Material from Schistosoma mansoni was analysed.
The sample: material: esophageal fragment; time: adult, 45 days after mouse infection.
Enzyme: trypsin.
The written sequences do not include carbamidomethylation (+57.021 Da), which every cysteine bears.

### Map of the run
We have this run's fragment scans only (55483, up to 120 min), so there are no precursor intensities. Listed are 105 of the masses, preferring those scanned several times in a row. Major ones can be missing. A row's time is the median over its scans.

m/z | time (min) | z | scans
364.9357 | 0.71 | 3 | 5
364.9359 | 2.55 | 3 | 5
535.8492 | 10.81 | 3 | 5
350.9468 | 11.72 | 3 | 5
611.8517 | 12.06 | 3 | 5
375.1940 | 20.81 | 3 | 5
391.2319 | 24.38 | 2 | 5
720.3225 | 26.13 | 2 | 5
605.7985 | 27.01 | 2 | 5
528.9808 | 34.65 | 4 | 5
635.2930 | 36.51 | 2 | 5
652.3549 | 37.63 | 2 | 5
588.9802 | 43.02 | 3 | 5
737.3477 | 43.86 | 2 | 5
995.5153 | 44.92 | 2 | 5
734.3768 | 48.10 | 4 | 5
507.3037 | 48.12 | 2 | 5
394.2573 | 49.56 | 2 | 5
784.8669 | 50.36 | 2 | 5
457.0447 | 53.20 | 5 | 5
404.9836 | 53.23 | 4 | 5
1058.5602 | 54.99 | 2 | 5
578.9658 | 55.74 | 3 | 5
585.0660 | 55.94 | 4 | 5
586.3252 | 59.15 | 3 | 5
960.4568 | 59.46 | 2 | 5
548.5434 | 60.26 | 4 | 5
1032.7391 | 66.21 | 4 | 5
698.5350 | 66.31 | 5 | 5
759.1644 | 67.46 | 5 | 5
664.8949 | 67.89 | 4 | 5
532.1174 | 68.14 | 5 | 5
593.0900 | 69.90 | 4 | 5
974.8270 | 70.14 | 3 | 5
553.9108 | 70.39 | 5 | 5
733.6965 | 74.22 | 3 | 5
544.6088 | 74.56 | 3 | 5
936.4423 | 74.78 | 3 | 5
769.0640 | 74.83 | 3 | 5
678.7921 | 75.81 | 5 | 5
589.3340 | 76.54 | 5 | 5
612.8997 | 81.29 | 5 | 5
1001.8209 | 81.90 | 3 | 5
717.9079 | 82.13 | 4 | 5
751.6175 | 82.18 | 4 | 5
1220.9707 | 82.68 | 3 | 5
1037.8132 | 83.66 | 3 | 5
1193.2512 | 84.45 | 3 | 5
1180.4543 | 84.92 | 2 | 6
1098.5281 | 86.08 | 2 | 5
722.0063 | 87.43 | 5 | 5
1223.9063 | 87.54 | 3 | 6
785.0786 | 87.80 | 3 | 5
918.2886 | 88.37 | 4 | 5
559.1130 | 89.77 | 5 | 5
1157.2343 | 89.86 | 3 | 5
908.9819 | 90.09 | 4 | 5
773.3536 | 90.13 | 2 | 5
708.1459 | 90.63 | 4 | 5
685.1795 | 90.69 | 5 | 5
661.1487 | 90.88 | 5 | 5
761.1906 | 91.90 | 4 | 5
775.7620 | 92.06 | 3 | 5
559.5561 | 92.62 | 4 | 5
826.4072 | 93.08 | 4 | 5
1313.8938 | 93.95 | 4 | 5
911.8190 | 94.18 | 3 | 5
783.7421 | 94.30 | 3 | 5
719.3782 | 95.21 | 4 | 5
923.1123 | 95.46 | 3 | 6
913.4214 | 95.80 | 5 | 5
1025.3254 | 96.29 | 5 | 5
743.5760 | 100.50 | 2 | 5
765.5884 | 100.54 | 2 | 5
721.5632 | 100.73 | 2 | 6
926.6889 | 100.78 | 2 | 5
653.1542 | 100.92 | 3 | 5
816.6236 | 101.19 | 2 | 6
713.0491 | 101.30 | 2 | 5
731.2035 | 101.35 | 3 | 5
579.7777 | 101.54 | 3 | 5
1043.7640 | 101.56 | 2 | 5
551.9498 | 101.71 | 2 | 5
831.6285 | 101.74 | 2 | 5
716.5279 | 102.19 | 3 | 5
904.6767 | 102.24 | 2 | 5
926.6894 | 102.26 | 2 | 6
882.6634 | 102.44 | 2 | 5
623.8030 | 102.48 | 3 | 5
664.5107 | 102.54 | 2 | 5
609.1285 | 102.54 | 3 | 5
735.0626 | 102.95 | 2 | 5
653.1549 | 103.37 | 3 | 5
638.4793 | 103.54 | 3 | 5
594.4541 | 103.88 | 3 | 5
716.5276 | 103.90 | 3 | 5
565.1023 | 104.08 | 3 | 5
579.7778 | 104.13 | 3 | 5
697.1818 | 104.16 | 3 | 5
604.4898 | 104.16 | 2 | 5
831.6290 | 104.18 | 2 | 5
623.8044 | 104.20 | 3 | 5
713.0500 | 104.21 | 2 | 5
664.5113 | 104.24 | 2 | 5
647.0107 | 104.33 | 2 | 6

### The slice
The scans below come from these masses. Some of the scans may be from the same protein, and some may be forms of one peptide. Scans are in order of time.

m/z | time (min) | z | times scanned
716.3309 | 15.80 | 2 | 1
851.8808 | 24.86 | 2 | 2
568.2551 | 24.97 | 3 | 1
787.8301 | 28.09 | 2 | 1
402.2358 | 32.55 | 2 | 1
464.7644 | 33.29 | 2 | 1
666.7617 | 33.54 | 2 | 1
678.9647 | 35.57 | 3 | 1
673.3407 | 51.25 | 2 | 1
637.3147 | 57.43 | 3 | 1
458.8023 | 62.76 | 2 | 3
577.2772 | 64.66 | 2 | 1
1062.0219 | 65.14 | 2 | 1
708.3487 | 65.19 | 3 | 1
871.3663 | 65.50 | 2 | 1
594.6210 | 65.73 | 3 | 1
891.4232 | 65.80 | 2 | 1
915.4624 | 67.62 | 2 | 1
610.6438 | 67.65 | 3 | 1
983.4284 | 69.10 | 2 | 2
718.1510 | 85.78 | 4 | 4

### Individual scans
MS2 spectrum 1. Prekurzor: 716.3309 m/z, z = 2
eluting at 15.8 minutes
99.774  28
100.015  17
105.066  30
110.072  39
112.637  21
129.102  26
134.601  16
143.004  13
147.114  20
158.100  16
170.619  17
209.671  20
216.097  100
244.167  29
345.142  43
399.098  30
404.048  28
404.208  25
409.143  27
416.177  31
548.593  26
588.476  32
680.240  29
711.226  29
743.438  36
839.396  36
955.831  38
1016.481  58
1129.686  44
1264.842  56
Peak assignments: H immonium at 110.072, y1-H2O at 129.102, y1 at 147.114, b2 at 216.097, y2 at 244.167, b3 at 345.142, internal SSSM[Oxidation] at 409.143, b4 at 416.177, y8-CH4SO at 839.396, y9 at 1016.481
Putative peptide: SQEAISSSM[Oxidation]HNPK
How sure: 0.90
Alternatives: none
Source protein: Small integral membrane protein 12 (G4VJX3)

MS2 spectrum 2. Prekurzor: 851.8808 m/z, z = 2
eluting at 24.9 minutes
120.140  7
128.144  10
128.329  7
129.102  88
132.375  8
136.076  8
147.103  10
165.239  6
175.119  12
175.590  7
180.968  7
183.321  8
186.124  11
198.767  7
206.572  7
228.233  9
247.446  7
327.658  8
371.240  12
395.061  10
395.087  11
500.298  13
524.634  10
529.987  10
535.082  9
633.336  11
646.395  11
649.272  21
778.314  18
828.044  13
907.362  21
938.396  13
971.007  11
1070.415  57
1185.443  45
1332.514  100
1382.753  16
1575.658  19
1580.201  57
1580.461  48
Peak assignments: Y immonium at 136.076, y1 at 175.119, b2 at 186.124, b4 at 371.240, b5-H2O at 500.298, b6 at 633.336, y5 at 649.272, y6 at 778.314, y7 at 907.362, y8 at 1070.415, y9 at 1185.443, y10 at 1332.514
Putative peptide: KGGKFDYEEACNER
How sure: 0.99
Alternatives: none
Source protein: Dimethylargininase (A0A5K4F1Q9)

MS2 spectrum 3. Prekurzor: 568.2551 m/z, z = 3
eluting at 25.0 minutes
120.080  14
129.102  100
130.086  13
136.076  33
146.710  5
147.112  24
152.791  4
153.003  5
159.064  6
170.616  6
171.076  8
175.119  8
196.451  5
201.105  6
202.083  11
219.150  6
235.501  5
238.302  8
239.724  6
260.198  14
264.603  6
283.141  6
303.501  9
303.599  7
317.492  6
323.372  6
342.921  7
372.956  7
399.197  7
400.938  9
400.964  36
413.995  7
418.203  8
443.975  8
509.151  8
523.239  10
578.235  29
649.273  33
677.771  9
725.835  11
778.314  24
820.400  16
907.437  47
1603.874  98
Same neutral mass as scan 2, in a different charge state and at about the same time. Recurring here: that scan's y1, y5 and y6.
Peak assignments: F immonium at 120.080, Y immonium at 136.076, y1 at 175.119, y3 at 418.203, y4 at 578.235, y5 at 649.273, y6 at 778.314, b8-H2O at 907.437
Putative peptide: KGGKFDYEEACNER
How sure: 0.90
Alternatives: none
Source protein: Dimethylargininase (A0A5K4F1Q9)

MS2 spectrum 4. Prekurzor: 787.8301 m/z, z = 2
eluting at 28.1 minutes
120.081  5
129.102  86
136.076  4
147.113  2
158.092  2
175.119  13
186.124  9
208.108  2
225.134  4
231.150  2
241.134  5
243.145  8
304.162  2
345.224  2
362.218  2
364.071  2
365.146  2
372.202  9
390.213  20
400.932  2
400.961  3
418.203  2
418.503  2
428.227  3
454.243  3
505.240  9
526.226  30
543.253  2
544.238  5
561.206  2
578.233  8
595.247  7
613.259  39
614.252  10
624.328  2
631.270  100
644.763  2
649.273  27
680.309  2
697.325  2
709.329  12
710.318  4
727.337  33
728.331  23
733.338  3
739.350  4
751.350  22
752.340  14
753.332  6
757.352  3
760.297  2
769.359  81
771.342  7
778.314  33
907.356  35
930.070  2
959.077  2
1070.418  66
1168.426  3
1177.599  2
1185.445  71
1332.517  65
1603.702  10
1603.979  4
Compared with scan 3, the neutral mass is about 128.10 Da lighter. Shared peaks include scan 3's y1, y3, y4, y5 and y6.
Peak assignments: F immonium at 120.081, Y immonium at 136.076, y1-NH3 at 158.092, y1 at 175.119, internal GK at 186.124, b3-H2O at 225.134, b3 at 243.145, y2 at 304.162, a4 at 362.218, b4-H2O at 372.202, b4 at 390.213, y3 at 418.203, b5 at 505.240, y4-NH3 at 561.206, y4 at 578.233, y5 at 649.273, y6-H2O at 760.297, y6 at 778.314, y7 at 907.356, y8 at 1070.418, y9-NH3 at 1168.426, y9 at 1185.445, y10 at 1332.517
Putative peptide: GGKFDYEEACNER
How sure: 0.99
Alternatives: none
Source protein: Dimethylargininase (A0A5K4F1Q9)

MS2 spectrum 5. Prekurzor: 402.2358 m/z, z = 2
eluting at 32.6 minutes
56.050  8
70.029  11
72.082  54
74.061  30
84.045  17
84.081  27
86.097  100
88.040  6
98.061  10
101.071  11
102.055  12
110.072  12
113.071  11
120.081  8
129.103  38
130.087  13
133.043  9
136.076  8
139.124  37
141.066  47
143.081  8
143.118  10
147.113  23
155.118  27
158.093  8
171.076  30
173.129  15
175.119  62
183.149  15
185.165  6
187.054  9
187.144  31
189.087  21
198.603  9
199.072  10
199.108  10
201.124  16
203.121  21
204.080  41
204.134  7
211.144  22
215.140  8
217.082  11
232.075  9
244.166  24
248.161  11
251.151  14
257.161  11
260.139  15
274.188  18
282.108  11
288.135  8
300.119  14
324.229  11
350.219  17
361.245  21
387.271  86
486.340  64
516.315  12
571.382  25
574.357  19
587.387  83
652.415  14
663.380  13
Peak assignments: no assignments
Putative peptide: no peptide assigned

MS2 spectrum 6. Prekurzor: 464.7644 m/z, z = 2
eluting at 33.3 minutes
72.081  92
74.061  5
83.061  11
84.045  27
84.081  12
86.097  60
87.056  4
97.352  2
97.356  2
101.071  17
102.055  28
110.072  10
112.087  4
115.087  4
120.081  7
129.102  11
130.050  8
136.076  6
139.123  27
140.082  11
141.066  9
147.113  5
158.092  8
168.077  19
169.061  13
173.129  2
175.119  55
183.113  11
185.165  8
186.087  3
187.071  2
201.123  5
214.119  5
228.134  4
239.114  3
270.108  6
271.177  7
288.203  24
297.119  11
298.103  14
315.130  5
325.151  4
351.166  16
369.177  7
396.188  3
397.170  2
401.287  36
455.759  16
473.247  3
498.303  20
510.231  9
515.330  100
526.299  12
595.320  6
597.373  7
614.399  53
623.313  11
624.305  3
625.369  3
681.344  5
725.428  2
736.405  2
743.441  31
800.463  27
Peak assignments: V immonium at 72.081, E-H2O immonium at 84.045, L/I immonium at 86.097, N immonium at 87.056, a1 at 101.071, E immonium at 102.055, R-NH3 immonium at 112.087, a2 at 158.092, b2-H2O at 168.077, b2-NH3 at 169.061, y1 at 175.119, b2 at 186.087, internal GE at 187.071, internal VN at 214.119, internal NL at 228.134, y2-NH3 at 271.177, y2 at 288.203, b3-H2O at 297.119, b3-NH3 at 298.103, b3 at 315.130, b4-H2O at 396.188, b4-NH3 at 397.170, y3 at 401.287, prec-H2O 2+ at 455.759, y4-NH3 at 498.303, b5-H2O at 510.231, y4 at 515.330, y5-NH3 at 597.373, y5 at 614.399, b6-H2O at 623.313, y6-H2O at 725.428, b7-H2O at 736.405, y6 at 743.441, y7 at 800.463
Putative peptide: QGEVNLIR
How sure: 0.99
Alternatives: none
Source protein: Dimethylargininase (A0A5K4F1Q9)

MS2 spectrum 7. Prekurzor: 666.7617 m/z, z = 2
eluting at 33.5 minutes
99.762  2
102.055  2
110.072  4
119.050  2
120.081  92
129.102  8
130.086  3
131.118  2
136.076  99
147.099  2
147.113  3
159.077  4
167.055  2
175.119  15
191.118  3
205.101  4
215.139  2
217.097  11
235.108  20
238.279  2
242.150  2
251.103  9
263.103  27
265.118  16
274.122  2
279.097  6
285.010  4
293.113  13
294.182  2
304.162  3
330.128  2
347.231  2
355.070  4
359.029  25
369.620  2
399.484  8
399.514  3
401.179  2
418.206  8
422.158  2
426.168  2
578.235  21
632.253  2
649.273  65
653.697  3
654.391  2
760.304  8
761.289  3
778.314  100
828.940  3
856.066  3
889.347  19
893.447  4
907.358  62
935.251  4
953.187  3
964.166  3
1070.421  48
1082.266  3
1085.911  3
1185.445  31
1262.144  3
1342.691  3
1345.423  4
Against scan 4, the neutral mass is about 242.14 Da lighter. The peaks in common include scan 4's y2, y3, y4, y5, y6, y7, y8 and y9. Moved by the same mass: scan 4's b5 to 263.103 (b2 here).
Peak assignments: E immonium at 102.055, F immonium at 120.081, Y immonium at 136.076, y1 at 175.119, a2 at 235.108, internal DY-CO at 251.103, b2 at 263.103, internal YE-CO at 265.118, internal DY at 279.097, internal YE at 293.113, y2 at 304.162, internal EEA at 330.128, y3-NH3 at 401.179, y3 at 418.206, internal YEE at 422.158, b3 at 426.168, y4 at 578.235, y5 at 649.273, y6-H2O at 760.304, y6-NH3 at 761.289, y6 at 778.314, y7-H2O at 889.347, y7 at 907.358, y8 at 1070.421, y9 at 1185.445
Putative peptide: FDYEEACNER
How sure: 0.99
Alternatives: none
Source protein: Dimethylargininase (A0A5K4F1Q9)

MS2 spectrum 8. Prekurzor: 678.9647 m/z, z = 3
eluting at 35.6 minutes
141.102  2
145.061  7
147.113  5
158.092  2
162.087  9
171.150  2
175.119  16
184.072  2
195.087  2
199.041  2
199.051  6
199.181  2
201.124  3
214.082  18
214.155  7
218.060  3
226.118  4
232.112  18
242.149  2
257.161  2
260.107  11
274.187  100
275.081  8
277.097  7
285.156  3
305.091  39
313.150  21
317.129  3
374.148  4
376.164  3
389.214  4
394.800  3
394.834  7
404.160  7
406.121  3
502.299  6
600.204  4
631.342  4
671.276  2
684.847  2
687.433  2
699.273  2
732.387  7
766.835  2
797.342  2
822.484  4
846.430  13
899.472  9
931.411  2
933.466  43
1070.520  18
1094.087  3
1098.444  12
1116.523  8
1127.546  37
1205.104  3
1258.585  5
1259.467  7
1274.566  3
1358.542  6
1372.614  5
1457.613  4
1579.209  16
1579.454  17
Peak assignments: b2 at 145.061, y1-NH3 at 158.092, y1 at 175.119, internal GH at 195.087, internal GC at 218.060, internal CV-CO at 232.112, y2-NH3 at 257.161, internal CV at 260.107, y2 at 274.187, internal CN at 275.081, a3 at 277.097, b3 at 305.091, internal GCV at 317.129, internal VCN at 374.148, a4 at 376.164, y3 at 389.214, b4 at 404.160, internal CNM at 406.121, y4 at 502.299, y5 at 631.342, y6 at 732.387, y13 2+ at 766.835, y7 at 846.430, y8 at 933.466, y9 at 1070.520, y10 at 1127.546, y11 at 1258.585
Putative peptide: SGCVVCNMGHSNTEIDVR
How sure: 0.99
Alternatives: none
Source protein: Adenosylhomocysteinase (A0A3Q0KJH3)

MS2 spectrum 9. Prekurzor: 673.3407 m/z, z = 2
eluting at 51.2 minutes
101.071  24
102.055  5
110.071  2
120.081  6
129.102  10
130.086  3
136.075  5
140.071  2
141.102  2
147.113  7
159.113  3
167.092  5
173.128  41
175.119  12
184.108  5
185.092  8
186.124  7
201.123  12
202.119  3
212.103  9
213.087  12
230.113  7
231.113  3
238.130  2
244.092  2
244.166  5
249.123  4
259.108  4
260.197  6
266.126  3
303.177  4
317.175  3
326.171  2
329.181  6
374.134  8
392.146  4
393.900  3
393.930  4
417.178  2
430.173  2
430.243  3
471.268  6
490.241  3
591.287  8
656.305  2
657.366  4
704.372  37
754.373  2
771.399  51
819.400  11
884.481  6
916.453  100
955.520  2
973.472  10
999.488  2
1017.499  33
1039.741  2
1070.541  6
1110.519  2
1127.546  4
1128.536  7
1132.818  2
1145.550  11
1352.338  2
Peak assignments: Q immonium at 101.071, E immonium at 102.055, a2 at 173.128, y1 at 175.119, internal PD-CO at 185.092, b2 at 201.123, internal QT-CO at 202.119, internal QT-H2O at 212.103, internal PD at 213.087, internal QT at 230.113, internal PDL at 326.171, b3 at 329.181, internal TWE at 417.178, y3 at 490.241, y4 at 591.287, y5 at 704.372, y6 at 819.400, y7 at 916.453, y8-H2O at 999.488, y8 at 1017.499, y9-H2O at 1127.546, y9-NH3 at 1128.536, y9 at 1145.550
Putative peptide: SLQTPDLTWER
How sure: 0.99
Alternatives: none
Source protein: Adenosylhomocysteinase (A0A3Q0KJH3)
Probable second peptide in the scan: EFDALPIEEQR (2+), giving y2 at 303.177, b3 at 392.146, y6 at 771.399, y7 at 884.481, y8 at 955.520, y9 at 1070.541

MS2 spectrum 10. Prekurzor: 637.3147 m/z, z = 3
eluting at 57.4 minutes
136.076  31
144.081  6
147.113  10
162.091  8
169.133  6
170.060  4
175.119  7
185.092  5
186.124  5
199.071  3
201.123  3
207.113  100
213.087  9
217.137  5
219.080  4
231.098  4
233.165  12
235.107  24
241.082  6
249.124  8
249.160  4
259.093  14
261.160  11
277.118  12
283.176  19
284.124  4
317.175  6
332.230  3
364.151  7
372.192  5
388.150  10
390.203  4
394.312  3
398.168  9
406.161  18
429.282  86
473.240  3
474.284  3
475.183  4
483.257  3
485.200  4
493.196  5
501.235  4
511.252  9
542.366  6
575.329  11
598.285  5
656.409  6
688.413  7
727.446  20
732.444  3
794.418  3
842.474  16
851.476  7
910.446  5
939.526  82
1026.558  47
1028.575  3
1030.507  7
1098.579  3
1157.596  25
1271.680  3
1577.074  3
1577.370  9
Peak assignments: y1 at 147.113, internal SP at 185.092, internal GK at 186.124, a2 at 207.113, internal PD at 213.087, internal MS at 219.080, internal EE-CO at 231.098, internal FL-CO at 233.165, b2 at 235.107, internal EE-H2O at 241.082, internal FE-CO at 249.124, internal EE at 259.093, internal FL at 261.160, internal FE at 277.118, internal PGK at 283.176, internal PDA at 284.124, y3 at 332.230, b3 at 364.151, internal EFL-H2O at 372.192, internal FEE-H2O at 388.150, internal EFL at 390.203, internal PDAN at 398.168, internal FEE at 406.161, y4 at 429.282, b4-H2O at 475.183, b4 at 493.196, internal PDANI at 511.252, y5 at 542.366, y6 at 656.409, y7 at 727.446, y8 at 842.474, y9 at 939.526, y10 at 1026.558, y11 at 1157.596
Putative peptide: SFEEFLMSPDANIPGKK
How sure: 0.99
Alternatives: none
Source protein: Dimethylargininase (A0A5K4F1Q9)

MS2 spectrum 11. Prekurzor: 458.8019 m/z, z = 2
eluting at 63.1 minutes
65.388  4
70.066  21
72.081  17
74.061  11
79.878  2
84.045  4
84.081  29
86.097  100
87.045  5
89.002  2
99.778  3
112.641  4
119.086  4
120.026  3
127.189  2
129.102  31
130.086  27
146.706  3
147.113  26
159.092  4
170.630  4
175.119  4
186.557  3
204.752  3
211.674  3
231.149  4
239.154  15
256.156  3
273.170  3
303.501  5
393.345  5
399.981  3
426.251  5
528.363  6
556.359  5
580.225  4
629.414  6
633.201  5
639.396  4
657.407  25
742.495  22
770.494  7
Peak assignments: no assignments
Putative peptide: unknown

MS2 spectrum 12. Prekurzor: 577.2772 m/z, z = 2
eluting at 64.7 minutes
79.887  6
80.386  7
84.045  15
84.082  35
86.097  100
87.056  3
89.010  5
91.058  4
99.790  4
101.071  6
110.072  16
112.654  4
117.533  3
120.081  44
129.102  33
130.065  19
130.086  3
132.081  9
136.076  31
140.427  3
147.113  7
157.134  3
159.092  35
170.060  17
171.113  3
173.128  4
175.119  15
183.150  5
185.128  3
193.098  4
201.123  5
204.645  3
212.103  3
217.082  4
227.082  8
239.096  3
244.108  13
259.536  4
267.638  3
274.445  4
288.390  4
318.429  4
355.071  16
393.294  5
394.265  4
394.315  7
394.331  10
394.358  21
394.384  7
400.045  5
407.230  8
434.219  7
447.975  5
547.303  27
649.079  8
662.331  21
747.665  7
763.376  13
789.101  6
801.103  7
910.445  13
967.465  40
Peak assignments: Q-NH3 immonium at 84.045, L/I immonium at 86.097, Q immonium at 101.071, F immonium at 120.081, W immonium at 159.092, y1 at 175.119, internal TD at 217.082, b2 at 244.108, y3 at 434.219, y4 at 547.303, y5 at 662.331, y6 at 763.376, y7 at 910.445, y8 at 967.465
Putative peptide: WGFTDLMQR
How sure: 0.99
Alternatives: none
Source protein: non-specific serine/threonine protein kinase (A0A3Q0KTY2)

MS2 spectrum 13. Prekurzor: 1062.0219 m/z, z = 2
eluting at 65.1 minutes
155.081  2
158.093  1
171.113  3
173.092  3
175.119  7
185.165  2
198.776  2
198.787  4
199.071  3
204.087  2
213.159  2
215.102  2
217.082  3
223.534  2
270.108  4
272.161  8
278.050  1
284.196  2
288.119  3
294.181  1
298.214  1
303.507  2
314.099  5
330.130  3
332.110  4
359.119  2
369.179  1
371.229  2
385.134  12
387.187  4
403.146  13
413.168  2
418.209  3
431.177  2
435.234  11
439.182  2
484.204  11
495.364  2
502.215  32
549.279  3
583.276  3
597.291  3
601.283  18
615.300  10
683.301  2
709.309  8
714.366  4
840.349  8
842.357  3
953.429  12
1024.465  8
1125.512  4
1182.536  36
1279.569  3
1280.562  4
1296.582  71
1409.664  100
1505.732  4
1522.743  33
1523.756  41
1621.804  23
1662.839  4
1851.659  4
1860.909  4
Peak assignments: internal TA-H2O at 155.081, y1-NH3 at 158.093, internal AV at 171.113, internal TA at 173.092, y1 at 175.119, internal VI-CO at 185.165, internal DT-H2O at 199.071, internal VI at 213.159, b2 at 215.102, internal DT at 217.082, internal DTA-H2O at 270.108, internal TAV at 272.161, internal AVI at 284.196, internal DTA at 288.119, internal DDT-H2O at 314.099, b3 at 330.130, internal DDT at 332.110, internal DTAV at 387.187, internal DDTA at 403.146, b4-H2O at 413.168, y3-NH3 at 418.209, b4 at 431.177, y3 at 435.234, b5-H2O at 484.204, b5 at 502.215, y4 at 549.279, b6-H2O at 583.276, b6 at 601.283, y5 at 709.309, b7 at 714.366, y6 at 840.349, y7 at 953.429, y8 at 1024.465, y9 at 1125.512, y10 at 1182.536, y11-NH3 at 1279.569, y11-NH3 M+1 at 1280.562, y11 at 1296.582, y12 at 1409.664, y13-NH3 at 1505.732, y13 at 1522.743, y13 M+1 at 1523.756, y14 at 1621.804
Putative peptide: VDDTAVIINGTALMCNPYR
How sure: 0.99
Alternatives: none
Source protein: Dimethylargininase (A0A5K4F1Q9)

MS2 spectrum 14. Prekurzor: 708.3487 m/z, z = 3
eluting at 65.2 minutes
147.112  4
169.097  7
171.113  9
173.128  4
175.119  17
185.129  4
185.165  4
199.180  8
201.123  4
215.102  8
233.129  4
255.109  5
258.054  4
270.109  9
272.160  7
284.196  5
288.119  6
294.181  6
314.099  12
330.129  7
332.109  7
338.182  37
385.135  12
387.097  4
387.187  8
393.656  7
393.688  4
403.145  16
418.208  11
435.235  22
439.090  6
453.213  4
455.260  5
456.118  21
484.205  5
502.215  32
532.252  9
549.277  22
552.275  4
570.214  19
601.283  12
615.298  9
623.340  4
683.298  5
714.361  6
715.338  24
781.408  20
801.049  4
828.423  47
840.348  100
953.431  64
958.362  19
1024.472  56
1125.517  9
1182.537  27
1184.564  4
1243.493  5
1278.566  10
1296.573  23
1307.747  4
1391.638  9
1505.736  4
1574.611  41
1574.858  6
The same neutral mass as scan 13, at another charge and at about the same time. The peaks in common include scan 13's y3, y4, y6, y7, y8, y9, y10 and y11.
Peak assignments: internal AV at 171.113, y1 at 175.119, internal AL at 185.129, b2 at 215.102, internal DTA-H2O at 270.109, internal TAV at 272.160, internal AVI at 284.196, internal DTA at 288.119, internal DDT-H2O at 314.099, b3 at 330.129, internal DDT at 332.109, y2 at 338.182, internal DTAV at 387.187, internal DDTA at 403.145, y3-NH3 at 418.208, y3 at 435.235, b5-H2O at 484.205, b5 at 502.215, y4-NH3 at 532.252, y4 at 549.277, b6 at 601.283, b7 at 714.361, y6 at 840.348, y7 at 953.431, y8 at 1024.472, y9 at 1125.517, y10 at 1182.537, y11-H2O at 1278.566, y11 at 1296.573
Putative peptide: VDDTAVIINGTALMCNPYR
How sure: 0.99
Alternatives: none
Source protein: Dimethylargininase (A0A5K4F1Q9)

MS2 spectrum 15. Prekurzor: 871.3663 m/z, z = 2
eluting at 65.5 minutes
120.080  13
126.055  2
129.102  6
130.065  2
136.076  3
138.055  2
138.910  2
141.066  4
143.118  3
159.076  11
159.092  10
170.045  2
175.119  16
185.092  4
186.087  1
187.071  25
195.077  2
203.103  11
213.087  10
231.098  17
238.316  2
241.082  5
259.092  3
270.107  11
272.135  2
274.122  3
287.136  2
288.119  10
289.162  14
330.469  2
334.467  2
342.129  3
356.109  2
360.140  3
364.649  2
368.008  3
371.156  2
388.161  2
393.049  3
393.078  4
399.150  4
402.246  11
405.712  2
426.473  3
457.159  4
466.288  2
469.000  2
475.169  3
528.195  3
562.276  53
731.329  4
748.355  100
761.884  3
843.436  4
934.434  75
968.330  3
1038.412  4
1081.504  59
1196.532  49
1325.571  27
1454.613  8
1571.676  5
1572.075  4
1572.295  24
Peak assignments: F immonium at 120.080, a2 at 159.076, W immonium at 159.092, y1 at 175.119, b2 at 187.071, internal ET-CO at 203.103, internal ET-H2O at 213.087, internal ET at 231.098, internal EE-H2O at 241.082, internal EE at 259.092, b3-H2O at 270.107, y2-NH3 at 272.135, internal CI at 274.122, b3 at 288.119, y2 at 289.162, internal ETE-H2O at 342.129, internal ETE at 360.140, b4-H2O at 399.150, y3 at 402.246, internal TEED at 475.169, b5-H2O at 528.195, y4 at 562.276, y5-NH3 at 731.329, y5 at 748.355, y6 at 934.434, y7 at 1081.504, y8 at 1196.532, y9 at 1325.571, y10 at 1454.613
Putative peptide: GETEEDFWWCINR
How sure: 0.99
Alternatives: none
Source protein: Adenosylhomocysteinase (A0A3Q0KJH3)

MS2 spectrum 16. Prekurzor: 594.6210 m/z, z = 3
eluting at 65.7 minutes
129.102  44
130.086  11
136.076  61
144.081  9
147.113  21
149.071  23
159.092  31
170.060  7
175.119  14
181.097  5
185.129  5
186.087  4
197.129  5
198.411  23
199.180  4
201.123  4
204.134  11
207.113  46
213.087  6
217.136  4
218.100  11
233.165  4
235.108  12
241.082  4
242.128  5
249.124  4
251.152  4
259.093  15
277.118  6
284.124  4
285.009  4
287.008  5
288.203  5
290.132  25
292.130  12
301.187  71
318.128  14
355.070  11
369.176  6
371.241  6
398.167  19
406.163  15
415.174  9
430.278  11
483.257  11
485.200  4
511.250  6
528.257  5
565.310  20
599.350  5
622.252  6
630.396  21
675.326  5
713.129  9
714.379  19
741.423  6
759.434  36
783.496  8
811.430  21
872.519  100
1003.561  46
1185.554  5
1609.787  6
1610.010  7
Relative to scan 10, the neutral mass is about 128.08 Da lighter. Shared peaks include that scan's b2 and y1. Moved by the same mass: that scan's y7 to 599.350 (y6 here), y8 to 714.379 (y7 here), y9 to 811.430 (y8 here).
Peak assignments: y1-H2O at 129.102, y1-NH3 at 130.086, y1 at 147.113, y2 at 204.134, a2 at 207.113, b2 at 235.108, internal PDA at 284.124, y3 at 301.187, internal PDAN at 398.167, internal FEE at 406.163, internal PDANI at 511.250, y6 at 599.350, b5-H2O at 622.252, y7 at 714.379, y8 at 811.430
Putative peptide: SFEEFLMSPDANIPGK
How sure: 0.90
Alternatives: none
Source protein: Dimethylargininase (A0A5K4F1Q9)
Probable second peptide in the scan: WMLESLAIAR (2+), giving y1 at 175.119, b2 at 318.128, y4 at 430.278, y6 at 630.396, y7 at 759.434, y8 at 872.519, y9 at 1003.561

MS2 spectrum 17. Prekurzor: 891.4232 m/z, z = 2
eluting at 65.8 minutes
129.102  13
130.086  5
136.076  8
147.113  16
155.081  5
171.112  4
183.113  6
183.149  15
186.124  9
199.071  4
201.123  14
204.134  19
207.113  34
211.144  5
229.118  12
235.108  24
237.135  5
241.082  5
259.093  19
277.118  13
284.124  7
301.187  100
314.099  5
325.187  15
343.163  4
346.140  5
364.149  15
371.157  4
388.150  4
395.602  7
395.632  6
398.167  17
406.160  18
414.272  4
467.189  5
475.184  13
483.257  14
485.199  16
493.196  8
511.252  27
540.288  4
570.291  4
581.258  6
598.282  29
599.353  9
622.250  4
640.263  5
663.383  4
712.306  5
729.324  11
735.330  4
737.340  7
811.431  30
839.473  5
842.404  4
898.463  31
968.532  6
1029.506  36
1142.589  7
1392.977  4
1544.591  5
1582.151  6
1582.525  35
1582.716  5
Same neutral mass as scan 16, in a different charge state and at about the same time. Shared peaks include scan 16's b2, y1, y2, y3, y6 and y8.
Peak assignments: y1-H2O at 129.102, y1-NH3 at 130.086, y1 at 147.113, internal PG at 155.081, internal IP-CO at 183.149, y2-H2O at 186.124, y2 at 204.134, a2 at 207.113, internal IP at 211.144, b2 at 235.108, internal EE-H2O at 241.082, internal EE at 259.093, internal FE at 277.118, internal PDA at 284.124, y3 at 301.187, internal NIP at 325.187, b3-H2O at 346.140, b3 at 364.149, internal SPDA at 371.157, internal FEE-H2O at 388.150, internal PDAN at 398.167, internal FEE at 406.160, y4 at 414.272, b4-H2O at 475.184, b4 at 493.196, internal PDANI at 511.252, y6 at 599.353, b5-H2O at 622.250, b5 at 640.263, b6-H2O at 735.330, y8 at 811.431, y9 at 898.463, y10 at 1029.506, y11 at 1142.589
Putative peptide: SFEEFLMSPDANIPGK
How sure: 0.99
Alternatives: none
Source protein: Dimethylargininase (A0A5K4F1Q9)

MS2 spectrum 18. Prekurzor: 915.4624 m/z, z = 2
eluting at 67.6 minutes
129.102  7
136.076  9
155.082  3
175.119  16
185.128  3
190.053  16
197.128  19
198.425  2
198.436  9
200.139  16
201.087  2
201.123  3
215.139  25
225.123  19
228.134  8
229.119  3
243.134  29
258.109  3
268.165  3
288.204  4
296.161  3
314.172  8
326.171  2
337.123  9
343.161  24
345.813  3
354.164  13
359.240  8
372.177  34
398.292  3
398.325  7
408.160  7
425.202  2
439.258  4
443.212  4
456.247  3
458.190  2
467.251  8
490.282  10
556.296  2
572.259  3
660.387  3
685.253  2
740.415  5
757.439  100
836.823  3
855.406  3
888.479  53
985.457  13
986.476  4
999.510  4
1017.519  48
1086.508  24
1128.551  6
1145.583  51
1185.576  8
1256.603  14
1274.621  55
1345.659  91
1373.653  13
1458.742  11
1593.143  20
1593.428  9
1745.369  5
Peak assignments: internal PG at 155.082, y1 at 175.119, internal IA at 185.128, internal AE at 201.087, a2 at 215.139, b2-H2O at 225.123, b2 at 243.134, internal EQ at 258.109, internal PGL at 268.165, y2 at 288.204, internal EIA-H2O at 296.161, internal EIA at 314.172, b3-H2O at 354.164, y3 at 359.240, b3 at 372.177, internal EIAE at 443.212, internal AEQE at 458.190, b4-H2O at 467.251, y4 at 490.282, b5 at 556.296, y6 at 660.387, y7-NH3 at 740.415, y7 at 757.439, y8 at 888.479, y9-H2O at 999.510, y9 at 1017.519, y10-NH3 at 1128.551, y10 at 1145.583, y11-H2O at 1256.603, y11 at 1274.621, y12 at 1345.659, y13 at 1458.742
Putative peptide: EIEIAEQEMPGLMALR
How sure: 0.99
Alternatives: none
Source protein: Adenosylhomocysteinase (A0A3Q0KJH3)

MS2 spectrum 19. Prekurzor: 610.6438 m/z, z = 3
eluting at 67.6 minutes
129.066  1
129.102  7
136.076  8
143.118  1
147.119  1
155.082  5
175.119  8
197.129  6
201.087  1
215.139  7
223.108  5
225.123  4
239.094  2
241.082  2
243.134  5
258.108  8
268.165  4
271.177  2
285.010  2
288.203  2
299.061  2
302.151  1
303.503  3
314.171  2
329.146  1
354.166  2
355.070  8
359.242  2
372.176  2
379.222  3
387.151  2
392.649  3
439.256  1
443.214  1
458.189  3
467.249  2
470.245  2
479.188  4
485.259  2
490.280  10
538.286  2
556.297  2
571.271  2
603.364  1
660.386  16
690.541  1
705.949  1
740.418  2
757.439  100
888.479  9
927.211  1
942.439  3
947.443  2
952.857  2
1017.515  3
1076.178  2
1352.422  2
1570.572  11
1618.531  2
The same neutral mass as scan 18, at another charge and at about the same time. Shared peaks include scan 18's y1, y2, y3, y4, y6, y7, y8 and y9.
Peak assignments: internal PG at 155.082, y1 at 175.119, internal AE at 201.087, a2 at 215.139, b2-H2O at 225.123, b2 at 243.134, internal EQ at 258.108, internal PGL at 268.165, y2-NH3 at 271.177, y2 at 288.203, internal GLM at 302.151, internal EIA at 314.171, internal AEQ at 329.146, b3-H2O at 354.166, y3 at 359.242, b3 at 372.176, y7 2+ at 379.222, internal EQE at 387.151, internal EIAE at 443.214, internal AEQE at 458.189, b4-H2O at 467.249, internal PGLMA at 470.245, b4 at 485.259, y4 at 490.280, b5-H2O at 538.286, b5 at 556.297, y5 at 603.364, y6 at 660.386, y7-NH3 at 740.418, y7 at 757.439, y8 at 888.479, b8 at 942.439, y9 at 1017.515
Putative peptide: EIEIAEQEMPGLMALR
How sure: 0.99
Alternatives: none
Source protein: Adenosylhomocysteinase (A0A3Q0KJH3)

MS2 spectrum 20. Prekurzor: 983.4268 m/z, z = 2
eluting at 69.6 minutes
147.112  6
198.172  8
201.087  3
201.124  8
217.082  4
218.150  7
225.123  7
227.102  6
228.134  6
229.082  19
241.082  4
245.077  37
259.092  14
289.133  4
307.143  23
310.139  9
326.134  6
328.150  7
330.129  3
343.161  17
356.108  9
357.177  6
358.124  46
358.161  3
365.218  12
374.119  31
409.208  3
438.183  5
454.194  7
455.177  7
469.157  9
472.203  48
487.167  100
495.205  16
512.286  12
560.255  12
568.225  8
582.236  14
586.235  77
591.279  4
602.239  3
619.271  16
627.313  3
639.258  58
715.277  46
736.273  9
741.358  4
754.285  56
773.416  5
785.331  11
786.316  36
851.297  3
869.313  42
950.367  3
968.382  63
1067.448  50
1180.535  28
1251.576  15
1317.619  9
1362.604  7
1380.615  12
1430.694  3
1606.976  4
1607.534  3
Peak assignments: no assignments
Putative peptide: no peptide assigned

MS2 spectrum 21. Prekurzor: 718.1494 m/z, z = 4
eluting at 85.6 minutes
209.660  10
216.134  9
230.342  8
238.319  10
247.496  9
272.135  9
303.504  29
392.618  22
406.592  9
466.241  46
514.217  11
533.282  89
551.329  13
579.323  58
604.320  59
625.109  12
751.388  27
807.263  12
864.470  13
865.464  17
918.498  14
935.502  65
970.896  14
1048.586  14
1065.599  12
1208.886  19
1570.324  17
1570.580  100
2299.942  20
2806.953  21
Peak assignments: internal SK at 216.134, b4 at 466.241, y5 at 533.282, a5 at 551.329, b5 at 579.323, y6 at 604.320, y7 at 751.388, y8 at 864.470, b8 at 918.498, y9 at 935.502, y10 at 1048.586
Putative peptide: SQIHIPELFNAGVSLSKLALFAGPFGR
How sure: 0.90
Alternatives: none
Source protein: Dimethylargininase (A0A5K4F1Q9)

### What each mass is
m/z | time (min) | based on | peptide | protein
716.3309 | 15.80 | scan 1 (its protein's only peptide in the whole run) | SQEAISSSM[Oxidation]HNPK | Small integral membrane protein 12 (G4VJX3) (rests on one peptide)
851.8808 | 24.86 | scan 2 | KGGKFDYEEACNER | Dimethylargininase (A0A5K4F1Q9)
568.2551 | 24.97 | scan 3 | KGGKFDYEEACNER | Dimethylargininase (A0A5K4F1Q9)
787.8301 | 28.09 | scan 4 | GGKFDYEEACNER | Dimethylargininase (A0A5K4F1Q9)
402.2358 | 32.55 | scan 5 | not assigned | -
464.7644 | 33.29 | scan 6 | QGEVNLIR | Dimethylargininase (A0A5K4F1Q9)
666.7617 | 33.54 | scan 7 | FDYEEACNER | Dimethylargininase (A0A5K4F1Q9)
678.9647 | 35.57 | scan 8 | SGCVVCNMGHSNTEIDVR | Adenosylhomocysteinase (A0A3Q0KJH3)
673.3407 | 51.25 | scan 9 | SLQTPDLTWER | Adenosylhomocysteinase (A0A3Q0KJH3)
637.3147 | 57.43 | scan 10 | SFEEFLMSPDANIPGKK | Dimethylargininase (A0A5K4F1Q9)
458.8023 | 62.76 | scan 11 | not assigned | -
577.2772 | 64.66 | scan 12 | WGFTDLMQR | non-specific serine/threonine protein kinase (A0A3Q0KTY2)
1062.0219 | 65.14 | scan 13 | VDDTAVIINGTALMCNPYR | Dimethylargininase (A0A5K4F1Q9)
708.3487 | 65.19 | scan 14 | VDDTAVIINGTALMCNPYR | Dimethylargininase (A0A5K4F1Q9)
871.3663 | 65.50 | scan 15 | GETEEDFWWCINR | Adenosylhomocysteinase (A0A3Q0KJH3)
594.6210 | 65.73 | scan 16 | SFEEFLMSPDANIPGK | Dimethylargininase (A0A5K4F1Q9)
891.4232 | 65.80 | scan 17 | SFEEFLMSPDANIPGK | Dimethylargininase (A0A5K4F1Q9)
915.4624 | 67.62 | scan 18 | EIEIAEQEMPGLMALR | Adenosylhomocysteinase (A0A3Q0KJH3)
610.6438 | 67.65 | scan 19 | EIEIAEQEMPGLMALR | Adenosylhomocysteinase (A0A3Q0KJH3)
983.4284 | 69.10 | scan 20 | not assigned | -
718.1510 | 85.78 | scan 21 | SQIHIPELFNAGVSLSKLALFAGPFGR | Dimethylargininase (A0A5K4F1Q9)

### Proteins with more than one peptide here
- Scans 2, 3, 4, 6, 7, 10, 13, 14, 16, 17 and 21: 8 peptides of Dimethylargininase (A0A5K4F1Q9). These scans cover residues 16-45, 74-92, 96-103 and 252-278 of its 287 residues.
- Scans 8, 9, 15, 18 and 19: 4 peptides of Adenosylhomocysteinase (A0A3Q0KJH3). These scans cover residues 166-181, 249-261 and 437-465 of its 577 residues.